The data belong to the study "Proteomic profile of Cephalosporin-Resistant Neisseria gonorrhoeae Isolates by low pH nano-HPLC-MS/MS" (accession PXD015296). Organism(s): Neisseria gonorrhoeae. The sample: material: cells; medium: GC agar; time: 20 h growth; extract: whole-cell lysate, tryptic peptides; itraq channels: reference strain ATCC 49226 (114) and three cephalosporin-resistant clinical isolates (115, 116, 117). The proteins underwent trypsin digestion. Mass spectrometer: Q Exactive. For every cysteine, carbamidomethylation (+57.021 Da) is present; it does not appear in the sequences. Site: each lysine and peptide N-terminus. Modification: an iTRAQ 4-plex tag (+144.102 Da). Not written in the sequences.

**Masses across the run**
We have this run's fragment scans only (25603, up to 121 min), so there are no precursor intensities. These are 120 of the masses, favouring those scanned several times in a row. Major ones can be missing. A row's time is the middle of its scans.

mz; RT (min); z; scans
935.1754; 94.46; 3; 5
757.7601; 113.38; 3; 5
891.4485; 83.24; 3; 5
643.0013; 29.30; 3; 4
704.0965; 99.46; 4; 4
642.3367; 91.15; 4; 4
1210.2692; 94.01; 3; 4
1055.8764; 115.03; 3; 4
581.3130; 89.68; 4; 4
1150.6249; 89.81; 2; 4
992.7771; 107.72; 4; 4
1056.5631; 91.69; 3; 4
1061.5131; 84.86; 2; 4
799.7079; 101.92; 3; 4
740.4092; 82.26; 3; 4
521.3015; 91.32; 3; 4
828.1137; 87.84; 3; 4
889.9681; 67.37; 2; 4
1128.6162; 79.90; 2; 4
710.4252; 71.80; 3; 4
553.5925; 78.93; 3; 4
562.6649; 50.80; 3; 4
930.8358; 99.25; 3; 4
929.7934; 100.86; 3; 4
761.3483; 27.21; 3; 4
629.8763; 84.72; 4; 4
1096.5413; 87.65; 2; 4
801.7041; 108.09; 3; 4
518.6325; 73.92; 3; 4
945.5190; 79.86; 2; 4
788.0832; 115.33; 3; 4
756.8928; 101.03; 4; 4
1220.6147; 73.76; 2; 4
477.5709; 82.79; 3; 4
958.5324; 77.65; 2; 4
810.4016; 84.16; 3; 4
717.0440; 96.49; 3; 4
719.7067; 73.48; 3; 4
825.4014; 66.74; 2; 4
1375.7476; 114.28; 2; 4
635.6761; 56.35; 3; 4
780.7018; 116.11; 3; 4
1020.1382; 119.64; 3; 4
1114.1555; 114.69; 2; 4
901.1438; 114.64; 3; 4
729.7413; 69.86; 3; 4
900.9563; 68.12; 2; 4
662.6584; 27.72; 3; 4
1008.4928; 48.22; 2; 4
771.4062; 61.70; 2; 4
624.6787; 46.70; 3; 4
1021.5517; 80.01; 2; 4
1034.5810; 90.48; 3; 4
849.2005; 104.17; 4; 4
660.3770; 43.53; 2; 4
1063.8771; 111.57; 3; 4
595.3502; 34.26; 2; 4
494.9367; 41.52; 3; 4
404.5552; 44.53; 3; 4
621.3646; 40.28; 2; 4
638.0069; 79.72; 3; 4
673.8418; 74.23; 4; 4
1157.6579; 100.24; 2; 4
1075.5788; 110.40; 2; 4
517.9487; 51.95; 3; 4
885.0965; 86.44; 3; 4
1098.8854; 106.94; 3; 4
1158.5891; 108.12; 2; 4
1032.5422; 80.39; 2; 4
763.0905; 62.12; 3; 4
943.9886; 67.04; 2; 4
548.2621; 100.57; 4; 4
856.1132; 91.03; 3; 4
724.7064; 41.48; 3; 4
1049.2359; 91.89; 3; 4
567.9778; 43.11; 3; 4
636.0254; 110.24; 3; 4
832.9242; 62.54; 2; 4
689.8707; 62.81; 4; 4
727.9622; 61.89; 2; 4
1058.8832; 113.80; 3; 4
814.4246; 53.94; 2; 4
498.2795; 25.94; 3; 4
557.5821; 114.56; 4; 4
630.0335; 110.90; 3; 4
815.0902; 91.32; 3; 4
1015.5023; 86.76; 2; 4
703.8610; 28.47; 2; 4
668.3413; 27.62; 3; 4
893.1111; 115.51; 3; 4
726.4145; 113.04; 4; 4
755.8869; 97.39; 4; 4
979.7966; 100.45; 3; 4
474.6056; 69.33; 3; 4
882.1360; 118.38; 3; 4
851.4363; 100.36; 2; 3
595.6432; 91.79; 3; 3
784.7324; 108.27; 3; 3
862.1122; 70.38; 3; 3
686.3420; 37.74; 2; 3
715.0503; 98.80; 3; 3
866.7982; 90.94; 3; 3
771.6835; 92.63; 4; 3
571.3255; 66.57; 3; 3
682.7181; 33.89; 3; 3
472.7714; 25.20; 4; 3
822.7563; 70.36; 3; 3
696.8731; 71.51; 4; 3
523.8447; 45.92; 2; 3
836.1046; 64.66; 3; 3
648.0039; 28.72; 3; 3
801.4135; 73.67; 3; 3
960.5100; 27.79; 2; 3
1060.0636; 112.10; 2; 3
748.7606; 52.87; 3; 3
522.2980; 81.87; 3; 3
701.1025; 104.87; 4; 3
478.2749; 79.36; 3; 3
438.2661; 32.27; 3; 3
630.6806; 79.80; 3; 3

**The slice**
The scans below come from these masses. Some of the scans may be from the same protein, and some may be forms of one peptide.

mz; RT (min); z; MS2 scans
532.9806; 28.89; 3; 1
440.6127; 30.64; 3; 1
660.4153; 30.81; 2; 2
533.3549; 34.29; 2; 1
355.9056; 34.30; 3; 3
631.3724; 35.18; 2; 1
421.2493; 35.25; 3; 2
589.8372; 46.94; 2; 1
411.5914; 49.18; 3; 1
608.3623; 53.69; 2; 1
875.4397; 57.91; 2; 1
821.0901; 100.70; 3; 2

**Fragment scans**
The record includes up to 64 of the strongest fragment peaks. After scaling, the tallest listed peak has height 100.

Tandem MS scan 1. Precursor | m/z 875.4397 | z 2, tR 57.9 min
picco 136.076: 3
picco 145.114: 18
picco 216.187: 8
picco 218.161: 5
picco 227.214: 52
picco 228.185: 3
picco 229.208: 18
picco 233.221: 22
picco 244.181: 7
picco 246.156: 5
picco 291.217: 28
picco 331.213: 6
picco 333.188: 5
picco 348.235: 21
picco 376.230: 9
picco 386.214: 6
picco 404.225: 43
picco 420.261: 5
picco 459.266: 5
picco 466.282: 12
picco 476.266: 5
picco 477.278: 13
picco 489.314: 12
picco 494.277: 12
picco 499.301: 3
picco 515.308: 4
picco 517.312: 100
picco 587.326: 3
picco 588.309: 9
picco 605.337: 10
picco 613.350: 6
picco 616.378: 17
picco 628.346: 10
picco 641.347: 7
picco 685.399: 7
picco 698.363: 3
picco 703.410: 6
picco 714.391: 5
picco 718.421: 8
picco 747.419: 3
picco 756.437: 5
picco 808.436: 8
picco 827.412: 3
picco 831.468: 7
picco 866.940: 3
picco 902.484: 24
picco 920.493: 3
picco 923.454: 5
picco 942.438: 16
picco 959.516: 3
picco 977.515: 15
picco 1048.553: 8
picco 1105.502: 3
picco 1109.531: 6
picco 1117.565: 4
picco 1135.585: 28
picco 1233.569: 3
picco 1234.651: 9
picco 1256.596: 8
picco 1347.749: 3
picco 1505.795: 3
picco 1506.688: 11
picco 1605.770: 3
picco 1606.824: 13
Leading candidate: VSYFGEDYQPEK (good)
Source protein: Glycosyltransferase PglE (WHOF_00223, A0AB74EC89)
Marked peaks: 291.22 is y1 | 420.26 is y2 | 517.31 is y3 | 808.44 is y5 | 923.45 is y6 | 1109.53 is y8 | 1256.60 is y9 | 1506.69 is y11 | 244.18 is b1 | 331.21 is b2 | 494.28 is b3 | 641.35 is b4 | 698.36 is b5 | 827.41 is b6 | 942.44 is b7 | 1105.50 is b8 | 1233.57 is b9 | 499.30 is y3-H2O | 628.35 is y4-NH3 | 476.27 is b3-H2O | 216.19 is a1 | 466.28 is a3 | 613.35 is a4 | 866.94 is p-NH3(2+) | 136.08 is Imm-Y

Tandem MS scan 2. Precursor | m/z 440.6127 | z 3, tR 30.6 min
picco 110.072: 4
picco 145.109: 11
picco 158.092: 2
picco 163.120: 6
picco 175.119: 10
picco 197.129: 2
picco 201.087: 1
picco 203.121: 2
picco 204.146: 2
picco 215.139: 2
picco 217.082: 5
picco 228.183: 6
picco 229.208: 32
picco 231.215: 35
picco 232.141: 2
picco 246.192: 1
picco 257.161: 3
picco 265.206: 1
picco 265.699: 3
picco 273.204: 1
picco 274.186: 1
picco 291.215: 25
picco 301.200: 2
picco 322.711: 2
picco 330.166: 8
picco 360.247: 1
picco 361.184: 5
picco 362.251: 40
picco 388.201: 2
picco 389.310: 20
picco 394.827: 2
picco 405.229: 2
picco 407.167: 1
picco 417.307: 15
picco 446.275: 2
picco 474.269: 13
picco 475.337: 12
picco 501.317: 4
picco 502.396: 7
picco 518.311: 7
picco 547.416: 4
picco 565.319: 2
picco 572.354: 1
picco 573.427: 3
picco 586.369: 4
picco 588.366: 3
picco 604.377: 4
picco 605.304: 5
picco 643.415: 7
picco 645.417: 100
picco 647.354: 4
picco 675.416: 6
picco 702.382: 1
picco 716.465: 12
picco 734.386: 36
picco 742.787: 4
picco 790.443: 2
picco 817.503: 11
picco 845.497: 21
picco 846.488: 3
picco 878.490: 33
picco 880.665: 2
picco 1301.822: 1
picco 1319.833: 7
Leading candidate: KIDAEIAK (firm)
Source protein: Phage associated protein (E8M63_09510, A0A1D3H5G5)
Marked peaks: 291.22 is y1 | 362.25 is y2 | 475.34 is y3 | 604.38 is y4 | 675.42 is y5 | 790.44 is y6 | 417.31 is b1 | 265.70 is b2(2+) | 645.42 is b3 | 845.50 is b5 | 273.20 is y1-H2O | 274.19 is y1-NH3 | 586.37 is y4-H2O | 389.31 is a1 | 502.40 is a2 | 817.50 is a5 | 1319.83 is p | 201.09 is internal AE | 145.11 is cleaved tag

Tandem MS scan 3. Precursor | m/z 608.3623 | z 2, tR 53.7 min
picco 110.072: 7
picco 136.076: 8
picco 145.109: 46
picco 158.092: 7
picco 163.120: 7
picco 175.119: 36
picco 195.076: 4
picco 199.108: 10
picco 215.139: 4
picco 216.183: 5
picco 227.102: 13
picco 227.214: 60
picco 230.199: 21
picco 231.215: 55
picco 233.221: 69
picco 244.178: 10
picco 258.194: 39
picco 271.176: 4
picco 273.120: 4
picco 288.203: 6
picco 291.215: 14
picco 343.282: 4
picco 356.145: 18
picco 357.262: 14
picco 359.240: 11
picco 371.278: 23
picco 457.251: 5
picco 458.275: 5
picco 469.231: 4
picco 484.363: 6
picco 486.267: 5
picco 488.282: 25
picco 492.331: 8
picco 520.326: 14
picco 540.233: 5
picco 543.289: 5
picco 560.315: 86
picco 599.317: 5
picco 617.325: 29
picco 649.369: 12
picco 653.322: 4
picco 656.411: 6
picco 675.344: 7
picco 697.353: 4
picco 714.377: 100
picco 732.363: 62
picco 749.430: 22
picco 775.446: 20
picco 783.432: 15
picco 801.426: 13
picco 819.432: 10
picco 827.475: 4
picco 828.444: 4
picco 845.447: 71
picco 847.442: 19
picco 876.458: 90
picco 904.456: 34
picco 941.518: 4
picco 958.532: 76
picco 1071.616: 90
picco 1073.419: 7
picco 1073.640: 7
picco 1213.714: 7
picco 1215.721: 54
Leading candidate: LIIGN[+0.9840]GNTIR (firm)
Source protein: Acyl-[acyl-carrier-protein]--UDP-N-acetylglucosamine O-acyltransferase (lpxA, Q5F5W3)
Marked peaks: 175.12 is y1 | 288.20 is y2 | 560.32 is y5 | 675.34 is y6 | 732.36 is y7 | 845.45 is y8 | 958.53 is y9 | 258.19 is b1 | 371.28 is b2 | 484.36 is b3 | 656.41 is b5 | 827.48 is b7 | 158.09 is y1-NH3 | 271.18 is y2-NH3 | 486.27 is y4-NH3 | 543.29 is y5-NH3 | 230.20 is a1 | 343.28 is a2 | 1215.72 is p | 273.12 is internal GNT | 145.11 is cleaved tag

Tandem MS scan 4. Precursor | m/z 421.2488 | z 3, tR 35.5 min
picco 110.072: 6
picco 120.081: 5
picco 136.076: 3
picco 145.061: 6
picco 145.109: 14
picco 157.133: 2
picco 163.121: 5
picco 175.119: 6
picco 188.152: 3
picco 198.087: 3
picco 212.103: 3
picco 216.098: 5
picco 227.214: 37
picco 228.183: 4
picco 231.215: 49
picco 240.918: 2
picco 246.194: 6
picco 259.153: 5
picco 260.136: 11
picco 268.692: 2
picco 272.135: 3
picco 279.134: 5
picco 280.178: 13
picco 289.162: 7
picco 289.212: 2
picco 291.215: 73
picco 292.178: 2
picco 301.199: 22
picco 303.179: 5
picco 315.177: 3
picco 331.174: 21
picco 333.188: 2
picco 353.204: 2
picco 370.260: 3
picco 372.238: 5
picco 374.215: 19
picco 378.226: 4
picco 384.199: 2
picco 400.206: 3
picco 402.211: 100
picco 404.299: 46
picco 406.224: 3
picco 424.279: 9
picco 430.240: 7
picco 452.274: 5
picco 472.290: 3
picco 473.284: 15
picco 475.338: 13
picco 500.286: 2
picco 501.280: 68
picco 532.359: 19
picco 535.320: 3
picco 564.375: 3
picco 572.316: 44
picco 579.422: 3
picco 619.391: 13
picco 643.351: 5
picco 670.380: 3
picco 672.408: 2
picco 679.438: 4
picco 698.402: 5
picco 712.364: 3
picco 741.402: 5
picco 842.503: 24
Leading candidate: DAAVAASGALK (firm)
Source protein: Fumarate hydratase class II (fumC, A0AAQ1E2V2)
Marked peaks: 291.22 is y1 | 404.30 is y2 | 475.34 is y3 | 532.36 is y4 | 619.39 is y5 | 260.14 is b1 | 331.17 is b2 | 402.21 is b3 | 501.28 is b4 | 572.32 is b5 | 643.35 is b6 | 384.20 is b3-H2O | 303.18 is a2 | 374.22 is a3 | 473.28 is a4 | 145.06 is internal SG | 198.09 is internal ASG-H2O | 216.10 is internal ASG | 145.11 is cleaved tag

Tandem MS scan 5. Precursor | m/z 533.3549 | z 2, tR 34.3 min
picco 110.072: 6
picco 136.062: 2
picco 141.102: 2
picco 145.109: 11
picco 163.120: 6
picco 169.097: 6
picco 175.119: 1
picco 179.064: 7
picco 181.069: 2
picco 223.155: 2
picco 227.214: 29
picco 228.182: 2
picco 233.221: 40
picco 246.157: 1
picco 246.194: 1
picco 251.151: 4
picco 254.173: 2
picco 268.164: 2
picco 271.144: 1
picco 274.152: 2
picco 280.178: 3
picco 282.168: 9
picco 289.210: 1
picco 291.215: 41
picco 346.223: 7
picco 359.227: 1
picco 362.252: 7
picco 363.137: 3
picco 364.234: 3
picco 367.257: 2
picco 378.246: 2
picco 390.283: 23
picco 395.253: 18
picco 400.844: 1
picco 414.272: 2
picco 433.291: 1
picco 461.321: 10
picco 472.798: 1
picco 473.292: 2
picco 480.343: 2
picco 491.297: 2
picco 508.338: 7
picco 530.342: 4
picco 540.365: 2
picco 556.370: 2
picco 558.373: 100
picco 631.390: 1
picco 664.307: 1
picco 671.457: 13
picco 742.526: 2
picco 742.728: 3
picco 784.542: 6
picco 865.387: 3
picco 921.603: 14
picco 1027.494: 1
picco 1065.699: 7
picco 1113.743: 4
Leading candidate: HLIPAVK (firm)
Source protein: Fumarate hydratase class II (fumC, A0AAQ1E2V2)
Marked peaks: 291.22 is y1 | 390.28 is y2 | 461.32 is y3 | 558.37 is y4 | 671.46 is y5 | 784.54 is y6 | 282.17 is b1 | 395.25 is b2 | 508.34 is b3 | 540.37 is y4-H2O | 254.17 is a1 | 367.26 is a2 | 480.34 is a3 | 1065.70 is p | 141.10 is internal PA-CO | 169.10 is internal PA | 268.16 is internal PAV | 110.07 is Imm-H | 145.11 is cleaved tag

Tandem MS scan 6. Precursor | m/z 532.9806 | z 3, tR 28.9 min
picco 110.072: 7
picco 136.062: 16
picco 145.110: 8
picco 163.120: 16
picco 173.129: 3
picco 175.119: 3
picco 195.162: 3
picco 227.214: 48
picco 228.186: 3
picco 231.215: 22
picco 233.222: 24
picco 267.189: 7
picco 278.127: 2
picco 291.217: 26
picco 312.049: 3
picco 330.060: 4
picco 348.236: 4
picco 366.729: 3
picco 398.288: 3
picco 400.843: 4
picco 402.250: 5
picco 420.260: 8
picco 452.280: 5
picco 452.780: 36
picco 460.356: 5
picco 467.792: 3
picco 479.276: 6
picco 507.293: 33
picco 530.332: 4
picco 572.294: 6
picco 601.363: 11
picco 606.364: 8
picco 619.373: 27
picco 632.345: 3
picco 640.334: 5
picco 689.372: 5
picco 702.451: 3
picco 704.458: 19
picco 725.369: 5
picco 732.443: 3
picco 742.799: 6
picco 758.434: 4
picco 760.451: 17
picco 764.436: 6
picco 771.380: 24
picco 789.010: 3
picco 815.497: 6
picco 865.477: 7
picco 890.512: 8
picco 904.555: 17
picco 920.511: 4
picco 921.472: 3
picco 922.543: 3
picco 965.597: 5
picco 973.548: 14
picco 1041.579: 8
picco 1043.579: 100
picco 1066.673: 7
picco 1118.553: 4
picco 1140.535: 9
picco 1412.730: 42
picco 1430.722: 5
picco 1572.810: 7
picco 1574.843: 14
Leading candidate: KDSITGTVSEK (good)
Source protein: Glycosyltransferase PglE (WHOF_00223, A0AB74EC89)
Marked peaks: 291.22 is y1 | 420.26 is y2 | 507.29 is y3 | 606.36 is y4 | 764.44 is y6 | 865.48 is y7 | 619.37 is b3 | 732.44 is b4 | 366.73 is b4(2+) | 890.51 is b6 | 402.25 is y2-H2O | 601.36 is b3-H2O | 815.50 is b5-H2O | 973.55 is b7-H2O | 704.46 is a4 | 145.11 is cleaved tag

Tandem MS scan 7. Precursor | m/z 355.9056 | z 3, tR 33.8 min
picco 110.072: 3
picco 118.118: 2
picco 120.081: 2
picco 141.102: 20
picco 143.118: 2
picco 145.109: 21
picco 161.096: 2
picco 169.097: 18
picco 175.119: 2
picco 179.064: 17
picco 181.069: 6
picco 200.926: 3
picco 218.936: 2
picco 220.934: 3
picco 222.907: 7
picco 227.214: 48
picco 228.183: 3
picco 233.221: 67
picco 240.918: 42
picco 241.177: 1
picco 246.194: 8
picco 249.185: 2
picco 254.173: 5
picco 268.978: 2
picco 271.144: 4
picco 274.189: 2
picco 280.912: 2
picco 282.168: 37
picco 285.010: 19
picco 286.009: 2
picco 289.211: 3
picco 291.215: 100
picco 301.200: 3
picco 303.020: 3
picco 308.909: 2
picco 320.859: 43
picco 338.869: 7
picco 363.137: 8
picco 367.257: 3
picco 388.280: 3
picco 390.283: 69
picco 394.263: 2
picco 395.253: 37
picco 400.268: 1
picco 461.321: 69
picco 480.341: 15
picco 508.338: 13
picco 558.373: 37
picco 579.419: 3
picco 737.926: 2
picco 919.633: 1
Same neutral mass as scan 5, in a different charge state and at about the same time. Shared peaks include scan 5's b1, b2, b3, y1, y2, y3 and y4.
Leading candidate: HLIPAVK (firm)
Source protein: Fumarate hydratase class II (fumC, A0AAQ1E2V2)
Marked peaks: 291.22 is y1 | 390.28 is y2 | 461.32 is y3 | 558.37 is y4 | 282.17 is b1 | 395.25 is b2 | 508.34 is b3 | 274.19 is y1-NH3 | 254.17 is a1 | 367.26 is a2 | 480.34 is a3 | 141.10 is internal PA-CO | 169.10 is internal PA | 110.07 is Imm-H | 145.11 is cleaved tag

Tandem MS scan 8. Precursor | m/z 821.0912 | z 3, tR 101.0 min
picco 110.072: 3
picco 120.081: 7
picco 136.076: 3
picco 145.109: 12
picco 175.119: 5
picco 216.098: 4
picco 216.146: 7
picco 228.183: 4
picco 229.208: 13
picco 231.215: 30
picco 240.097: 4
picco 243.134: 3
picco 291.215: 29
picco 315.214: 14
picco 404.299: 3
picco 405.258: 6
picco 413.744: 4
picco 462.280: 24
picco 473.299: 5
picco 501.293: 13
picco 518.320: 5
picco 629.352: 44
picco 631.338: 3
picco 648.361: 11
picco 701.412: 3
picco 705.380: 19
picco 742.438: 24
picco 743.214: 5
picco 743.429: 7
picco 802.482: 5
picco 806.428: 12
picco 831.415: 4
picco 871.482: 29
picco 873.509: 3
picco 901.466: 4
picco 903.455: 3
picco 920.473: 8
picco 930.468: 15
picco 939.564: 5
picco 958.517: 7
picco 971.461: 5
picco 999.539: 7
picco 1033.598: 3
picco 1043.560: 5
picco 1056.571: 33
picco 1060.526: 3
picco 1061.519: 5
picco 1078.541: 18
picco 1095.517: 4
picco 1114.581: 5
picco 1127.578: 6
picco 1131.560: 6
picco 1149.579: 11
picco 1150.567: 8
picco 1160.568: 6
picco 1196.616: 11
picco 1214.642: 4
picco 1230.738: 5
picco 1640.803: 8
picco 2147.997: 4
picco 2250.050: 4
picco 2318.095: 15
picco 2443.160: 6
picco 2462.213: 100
Leading candidate: RAETQAELAVFQDFFAQSTR with an M+2 precursor (tentative)
Source protein: Acyl-[acyl-carrier-protein]--UDP-N-acetylglucosamine O-acyltransferase (lpxA, Q5F5W3), if the peptide is right
Marked peaks: 175.12 is y1 | 971.46 is y8 | 501.29 is b3 | 930.47 is b7 | 1043.56 is b8 | 1114.58 is b9 | 1640.80 is y14-H2O | 1196.62 is b10-NH3 | 473.30 is a3 | 120.08 is Imm-F | 145.11 is cleaved tag

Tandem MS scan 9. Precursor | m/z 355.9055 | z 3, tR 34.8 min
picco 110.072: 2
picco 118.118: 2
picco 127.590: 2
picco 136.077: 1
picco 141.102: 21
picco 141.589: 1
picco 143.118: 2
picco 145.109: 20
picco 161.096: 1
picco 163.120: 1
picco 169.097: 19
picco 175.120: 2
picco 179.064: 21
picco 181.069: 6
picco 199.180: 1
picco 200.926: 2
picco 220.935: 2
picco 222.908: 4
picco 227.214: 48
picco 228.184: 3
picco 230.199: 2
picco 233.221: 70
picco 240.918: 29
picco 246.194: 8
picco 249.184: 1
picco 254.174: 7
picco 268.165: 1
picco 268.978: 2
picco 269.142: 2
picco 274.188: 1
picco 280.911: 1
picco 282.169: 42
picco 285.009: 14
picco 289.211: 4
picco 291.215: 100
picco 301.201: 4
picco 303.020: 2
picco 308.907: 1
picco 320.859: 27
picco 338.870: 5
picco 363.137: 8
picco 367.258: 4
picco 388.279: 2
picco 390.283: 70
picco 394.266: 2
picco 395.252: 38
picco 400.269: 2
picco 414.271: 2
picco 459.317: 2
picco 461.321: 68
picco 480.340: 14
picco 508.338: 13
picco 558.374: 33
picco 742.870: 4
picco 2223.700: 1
The same precursor as scan 7. Shared peaks include that scan's b1, b2, b3, y1, y2, y3 and y4.
Leading candidate: HLIPAVK (firm)
Source protein: Fumarate hydratase class II (fumC, A0AAQ1E2V2)
Marked peaks: 291.22 is y1 | 390.28 is y2 | 461.32 is y3 | 558.37 is y4 | 282.17 is b1 | 141.59 is b1(2+) | 395.25 is b2 | 508.34 is b3 | 274.19 is y1-NH3 | 254.17 is a1 | 367.26 is a2 | 480.34 is a3 | 141.10 is internal PA-CO | 169.10 is internal PA | 268.17 is internal PAV | 110.07 is Imm-H | 145.11 is cleaved tag

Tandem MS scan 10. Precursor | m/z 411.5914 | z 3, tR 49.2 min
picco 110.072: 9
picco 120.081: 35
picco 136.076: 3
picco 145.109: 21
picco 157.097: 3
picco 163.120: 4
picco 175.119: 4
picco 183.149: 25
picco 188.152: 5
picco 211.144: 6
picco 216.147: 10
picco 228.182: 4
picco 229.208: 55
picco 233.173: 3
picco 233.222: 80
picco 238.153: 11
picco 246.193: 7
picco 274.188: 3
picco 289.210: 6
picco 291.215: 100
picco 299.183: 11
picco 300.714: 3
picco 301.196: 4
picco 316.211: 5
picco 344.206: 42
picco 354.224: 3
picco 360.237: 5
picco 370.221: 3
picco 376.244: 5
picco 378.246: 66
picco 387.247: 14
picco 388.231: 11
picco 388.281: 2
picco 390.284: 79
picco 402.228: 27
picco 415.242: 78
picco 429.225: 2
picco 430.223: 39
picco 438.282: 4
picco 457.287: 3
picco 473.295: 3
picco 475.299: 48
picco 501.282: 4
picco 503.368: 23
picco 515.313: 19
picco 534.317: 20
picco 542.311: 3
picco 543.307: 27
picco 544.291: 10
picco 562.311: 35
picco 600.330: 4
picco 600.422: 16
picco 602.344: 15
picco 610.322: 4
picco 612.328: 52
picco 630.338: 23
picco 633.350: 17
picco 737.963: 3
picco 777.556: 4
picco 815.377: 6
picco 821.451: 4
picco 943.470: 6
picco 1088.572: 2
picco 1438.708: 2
Leading candidate: AQAFAPIVK (firm)
Source protein: Fumarate hydratase class II (fumC, A0AAQ1E2V2)
Marked peaks: 291.22 is y1 | 390.28 is y2 | 503.37 is y3 | 600.42 is y4 | 300.71 is y4(2+) | 216.15 is b1 | 344.21 is b2 | 415.24 is b3 | 562.31 is b4 | 633.35 is b5 | 274.19 is y1-NH3 | 188.15 is a1 | 316.21 is a2 | 387.25 is a3 | 534.32 is a4 | 183.15 is internal PI-CO | 211.14 is internal PI | 120.08 is Imm-F | 145.11 is cleaved tag

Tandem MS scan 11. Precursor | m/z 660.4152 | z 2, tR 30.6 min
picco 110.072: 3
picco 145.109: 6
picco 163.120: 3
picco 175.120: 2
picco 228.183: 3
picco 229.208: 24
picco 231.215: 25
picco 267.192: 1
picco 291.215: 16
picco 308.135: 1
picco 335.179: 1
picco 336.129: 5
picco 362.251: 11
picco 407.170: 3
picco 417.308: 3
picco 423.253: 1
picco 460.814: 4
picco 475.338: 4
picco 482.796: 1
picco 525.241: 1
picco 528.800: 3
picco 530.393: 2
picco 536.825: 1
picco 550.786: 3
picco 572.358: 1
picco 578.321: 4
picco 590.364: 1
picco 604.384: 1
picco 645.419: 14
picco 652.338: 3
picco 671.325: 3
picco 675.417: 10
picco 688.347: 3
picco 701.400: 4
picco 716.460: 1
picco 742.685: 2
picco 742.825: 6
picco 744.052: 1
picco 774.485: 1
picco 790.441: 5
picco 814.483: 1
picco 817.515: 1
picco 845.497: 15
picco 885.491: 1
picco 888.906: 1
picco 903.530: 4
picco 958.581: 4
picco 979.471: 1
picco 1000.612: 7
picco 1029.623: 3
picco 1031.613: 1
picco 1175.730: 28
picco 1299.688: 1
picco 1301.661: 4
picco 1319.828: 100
The same neutral mass as scan 2, at another charge and at about the same time. Shared peaks include scan 2's b3, b5, y1, y2, y3, y4, y5 and y6.
Leading candidate: KIDAEIAK (firm)
Source protein: Phage associated protein (E8M63_09510, A0A1D3H5G5)
Marked peaks: 291.22 is y1 | 362.25 is y2 | 475.34 is y3 | 604.38 is y4 | 675.42 is y5 | 790.44 is y6 | 903.53 is y7 | 417.31 is b1 | 530.39 is b2 | 645.42 is b3 | 716.46 is b4 | 845.50 is b5 | 423.25 is b5(2+) | 958.58 is b6 | 1029.62 is b7 | 1319.83 is p | 145.11 is cleaved tag

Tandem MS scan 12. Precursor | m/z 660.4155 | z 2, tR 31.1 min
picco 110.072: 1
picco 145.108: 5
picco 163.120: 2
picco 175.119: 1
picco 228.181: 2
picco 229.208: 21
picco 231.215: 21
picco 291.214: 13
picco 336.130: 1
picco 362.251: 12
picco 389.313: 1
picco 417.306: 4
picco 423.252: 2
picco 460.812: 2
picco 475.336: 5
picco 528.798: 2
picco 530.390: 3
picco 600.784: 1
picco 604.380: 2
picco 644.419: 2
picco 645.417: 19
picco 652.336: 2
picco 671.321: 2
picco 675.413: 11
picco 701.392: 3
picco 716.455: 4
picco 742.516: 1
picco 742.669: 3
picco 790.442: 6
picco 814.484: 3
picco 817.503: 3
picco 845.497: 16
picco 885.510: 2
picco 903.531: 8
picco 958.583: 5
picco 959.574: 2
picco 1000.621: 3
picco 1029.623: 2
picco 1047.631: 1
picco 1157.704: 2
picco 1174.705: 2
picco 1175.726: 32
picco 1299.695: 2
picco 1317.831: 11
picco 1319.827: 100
Same neutral mass as scan 2, at another charge and at about the same time. Recurring here: scan 2's b3, b5, y1, y2, y3, y4, y5 and y6.
Leading candidate: KIDAEIAK (firm)
Source protein: Phage associated protein (E8M63_09510, A0A1D3H5G5)
Marked peaks: 291.21 is y1 | 362.25 is y2 | 475.34 is y3 | 604.38 is y4 | 675.41 is y5 | 790.44 is y6 | 903.53 is y7 | 417.31 is b1 | 530.39 is b2 | 645.42 is b3 | 716.46 is b4 | 845.50 is b5 | 423.25 is b5(2+) | 958.58 is b6 | 1029.62 is b7 | 885.51 is y7-H2O | 389.31 is a1 | 817.50 is a5 | 1319.83 is p | 145.11 is cleaved tag

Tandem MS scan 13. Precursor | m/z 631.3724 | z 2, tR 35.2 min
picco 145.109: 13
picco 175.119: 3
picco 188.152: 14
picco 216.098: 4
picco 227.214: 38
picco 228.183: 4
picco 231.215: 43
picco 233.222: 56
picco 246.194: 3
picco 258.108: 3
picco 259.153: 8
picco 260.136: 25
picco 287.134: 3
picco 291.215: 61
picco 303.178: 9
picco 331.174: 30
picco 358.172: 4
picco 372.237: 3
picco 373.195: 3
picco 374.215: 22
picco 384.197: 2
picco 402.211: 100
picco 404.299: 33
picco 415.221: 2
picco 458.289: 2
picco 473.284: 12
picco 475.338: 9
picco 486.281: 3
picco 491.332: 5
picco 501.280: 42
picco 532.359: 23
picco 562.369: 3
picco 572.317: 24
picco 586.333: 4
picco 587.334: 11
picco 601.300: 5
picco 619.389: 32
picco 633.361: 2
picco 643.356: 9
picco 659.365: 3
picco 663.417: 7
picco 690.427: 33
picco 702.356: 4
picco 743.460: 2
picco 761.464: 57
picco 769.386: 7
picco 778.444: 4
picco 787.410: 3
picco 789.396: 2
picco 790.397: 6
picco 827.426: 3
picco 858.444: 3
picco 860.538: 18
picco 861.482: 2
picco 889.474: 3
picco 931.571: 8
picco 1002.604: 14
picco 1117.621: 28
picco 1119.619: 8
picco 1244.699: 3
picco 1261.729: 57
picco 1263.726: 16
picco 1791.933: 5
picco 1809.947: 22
Same neutral mass as scan 4, at another charge and at about the same time. The peaks in common include scan 4's b4, b5, b6, y1, y2, y3, y4 and y5.
Leading candidate: DAAVAASGALK (firm)
Source protein: Fumarate hydratase class II (fumC, A0AAQ1E2V2)
Marked peaks: 291.22 is y1 | 404.30 is y2 | 475.34 is y3 | 532.36 is y4 | 619.39 is y5 | 690.43 is y6 | 761.46 is y7 | 860.54 is y8 | 931.57 is y9 | 1002.60 is y10 | 260.14 is b1 | 331.17 is b2 | 402.21 is b3 | 501.28 is b4 | 572.32 is b5 | 643.36 is b6 | 787.41 is b8 | 858.44 is b9 | 743.46 is y7-H2O | 384.20 is b3-H2O | 303.18 is a2 | 374.22 is a3 | 473.28 is a4 | 1261.73 is p | 216.10 is internal ASG | 287.13 is internal AASG | 145.11 is cleaved tag
Likely co-fragmented peptide: NNLDTASLK, charge 2, m/z 632.36; its peaks: 373.20 is b2 | 486.28 is b3 | 491.33 is y3 | 562.37 is y4 | 663.42 is y5 | 702.36 is b5 | 778.44 is y6

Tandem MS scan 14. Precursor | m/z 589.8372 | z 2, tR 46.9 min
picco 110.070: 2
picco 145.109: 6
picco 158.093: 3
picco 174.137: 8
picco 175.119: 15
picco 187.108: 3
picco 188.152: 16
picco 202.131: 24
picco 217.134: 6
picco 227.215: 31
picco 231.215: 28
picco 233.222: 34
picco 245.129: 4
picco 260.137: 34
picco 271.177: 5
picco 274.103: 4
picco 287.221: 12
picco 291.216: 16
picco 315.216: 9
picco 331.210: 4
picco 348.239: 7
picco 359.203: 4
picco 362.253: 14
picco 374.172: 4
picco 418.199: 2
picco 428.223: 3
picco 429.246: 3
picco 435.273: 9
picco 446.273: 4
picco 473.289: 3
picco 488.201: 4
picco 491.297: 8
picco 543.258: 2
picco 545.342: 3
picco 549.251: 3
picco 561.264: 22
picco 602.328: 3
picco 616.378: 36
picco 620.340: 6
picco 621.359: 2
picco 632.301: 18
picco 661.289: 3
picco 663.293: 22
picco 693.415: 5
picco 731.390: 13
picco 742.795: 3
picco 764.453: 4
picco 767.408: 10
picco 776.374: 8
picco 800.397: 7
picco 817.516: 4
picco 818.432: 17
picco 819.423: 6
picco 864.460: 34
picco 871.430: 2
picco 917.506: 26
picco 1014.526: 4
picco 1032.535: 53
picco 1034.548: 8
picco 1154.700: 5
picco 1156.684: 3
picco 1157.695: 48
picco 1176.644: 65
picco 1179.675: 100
Leading candidate: GIPFEEAK (firm)
Source protein: Acyl-[acyl-carrier-protein]--UDP-N-acetylglucosamine O-acyltransferase (lpxA, Q5F5W3)
Marked peaks: 291.22 is y1 | 362.25 is y2 | 491.30 is y3 | 620.34 is y4 | 767.41 is y5 | 864.46 is y6 | 202.13 is b1 | 315.22 is b2 | 473.29 is y3-H2O | 602.33 is y4-H2O | 174.14 is a1 | 287.22 is a2 | 145.11 is cleaved tag
Likely co-fragmented peptide: DVSDAVSAIR, charge 2, m/z 588.82; its peaks: 175.12 is y1 | 359.20 is b2 | 446.27 is y4 | 545.34 is y5 | 561.26 is b4 | 616.38 is y6 | 632.30 is b5 | 917.51 is y9

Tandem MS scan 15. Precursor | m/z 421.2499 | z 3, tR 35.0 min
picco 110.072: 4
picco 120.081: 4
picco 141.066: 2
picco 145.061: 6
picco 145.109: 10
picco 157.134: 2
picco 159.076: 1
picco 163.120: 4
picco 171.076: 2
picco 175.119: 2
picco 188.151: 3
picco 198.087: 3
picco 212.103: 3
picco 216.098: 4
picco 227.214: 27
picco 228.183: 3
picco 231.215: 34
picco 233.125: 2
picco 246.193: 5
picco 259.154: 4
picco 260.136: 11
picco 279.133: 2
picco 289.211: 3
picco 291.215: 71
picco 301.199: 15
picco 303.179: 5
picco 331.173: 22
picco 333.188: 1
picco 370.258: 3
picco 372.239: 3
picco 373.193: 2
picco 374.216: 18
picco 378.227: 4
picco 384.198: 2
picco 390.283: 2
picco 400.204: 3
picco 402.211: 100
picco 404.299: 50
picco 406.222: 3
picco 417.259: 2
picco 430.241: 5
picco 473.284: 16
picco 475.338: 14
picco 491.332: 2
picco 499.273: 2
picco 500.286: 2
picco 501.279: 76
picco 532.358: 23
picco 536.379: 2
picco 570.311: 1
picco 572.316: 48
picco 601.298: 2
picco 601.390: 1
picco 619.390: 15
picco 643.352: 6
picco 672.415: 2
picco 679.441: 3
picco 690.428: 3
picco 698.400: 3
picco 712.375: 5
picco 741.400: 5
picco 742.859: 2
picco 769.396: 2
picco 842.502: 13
The same neutral mass as scan 13, at another charge and at about the same time. Shared peaks include scan 13's b5, b6, y1, y2, y3, y4, y5 and y6.
Leading candidate: DAAVAASGALK (firm)
Source protein: Fumarate hydratase class II (fumC, A0AAQ1E2V2)
Marked peaks: 291.22 is y1 | 404.30 is y2 | 475.34 is y3 | 532.36 is y4 | 619.39 is y5 | 690.43 is y6 | 260.14 is b1 | 331.17 is b2 | 402.21 is b3 | 501.28 is b4 | 572.32 is b5 | 643.35 is b6 | 672.42 is y6-H2O | 384.20 is b3-H2O | 712.38 is b7-H2O | 769.40 is b8-H2O | 303.18 is a2 | 374.22 is a3 | 473.28 is a4 | 141.07 is internal AS-H2O | 145.06 is internal SG | 159.08 is internal AS | 198.09 is internal ASG-H2O | 216.10 is internal ASG | 145.11 is cleaved tag

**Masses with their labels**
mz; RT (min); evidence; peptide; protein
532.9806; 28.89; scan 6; KDSITGTVSEK; Glycosyltransferase PglE (A0AB74EC89)
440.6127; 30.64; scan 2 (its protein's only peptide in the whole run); KIDAEIAK; Phage associated protein (A0A1D3H5G5) (rests on one peptide)
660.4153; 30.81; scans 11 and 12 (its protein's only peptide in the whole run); KIDAEIAK; Phage associated protein (A0A1D3H5G5) (rests on one peptide)
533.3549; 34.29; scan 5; HLIPAVK; fumC
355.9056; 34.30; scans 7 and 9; HLIPAVK; fumC
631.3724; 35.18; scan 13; DAAVAASGALK; fumC
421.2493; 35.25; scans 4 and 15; DAAVAASGALK; fumC
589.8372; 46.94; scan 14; GIPFEEAK; lpxA
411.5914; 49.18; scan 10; AQAFAPIVK; fumC
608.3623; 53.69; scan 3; LIIGN[+0.9840]GNTIR; lpxA
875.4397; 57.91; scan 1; VSYFGEDYQPEK; Glycosyltransferase PglE (A0AB74EC89)
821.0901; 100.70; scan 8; RAETQAELAVFQDFFAQSTR with an M+2 precursor (only a guess); lpxA, if the peptide is right

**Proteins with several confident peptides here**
- Scans 1 and 6: 2 peptides of Glycosyltransferase PglE (WHOF_00223, A0AB74EC89). These scans cover residues 154-165 and 242-252 of its 348 residues.
- Scans 3 and 14: 2 peptides of Acyl-[acyl-carrier-protein]--UDP-N-acetylglucosamine O-acyltransferase (lpxA, Q5F5W3). These scans cover residues 80-89 and 222-229 of its 258 residues. Scan 8 may belong here too.
- Scans 4, 5, 7, 9, 10, 13 and 15: 3 peptides of Fumarate hydratase class II (fumC, A0AAQ1E2V2). These scans cover residues 158-164, 174-182 and 271-281 of its 462 residues.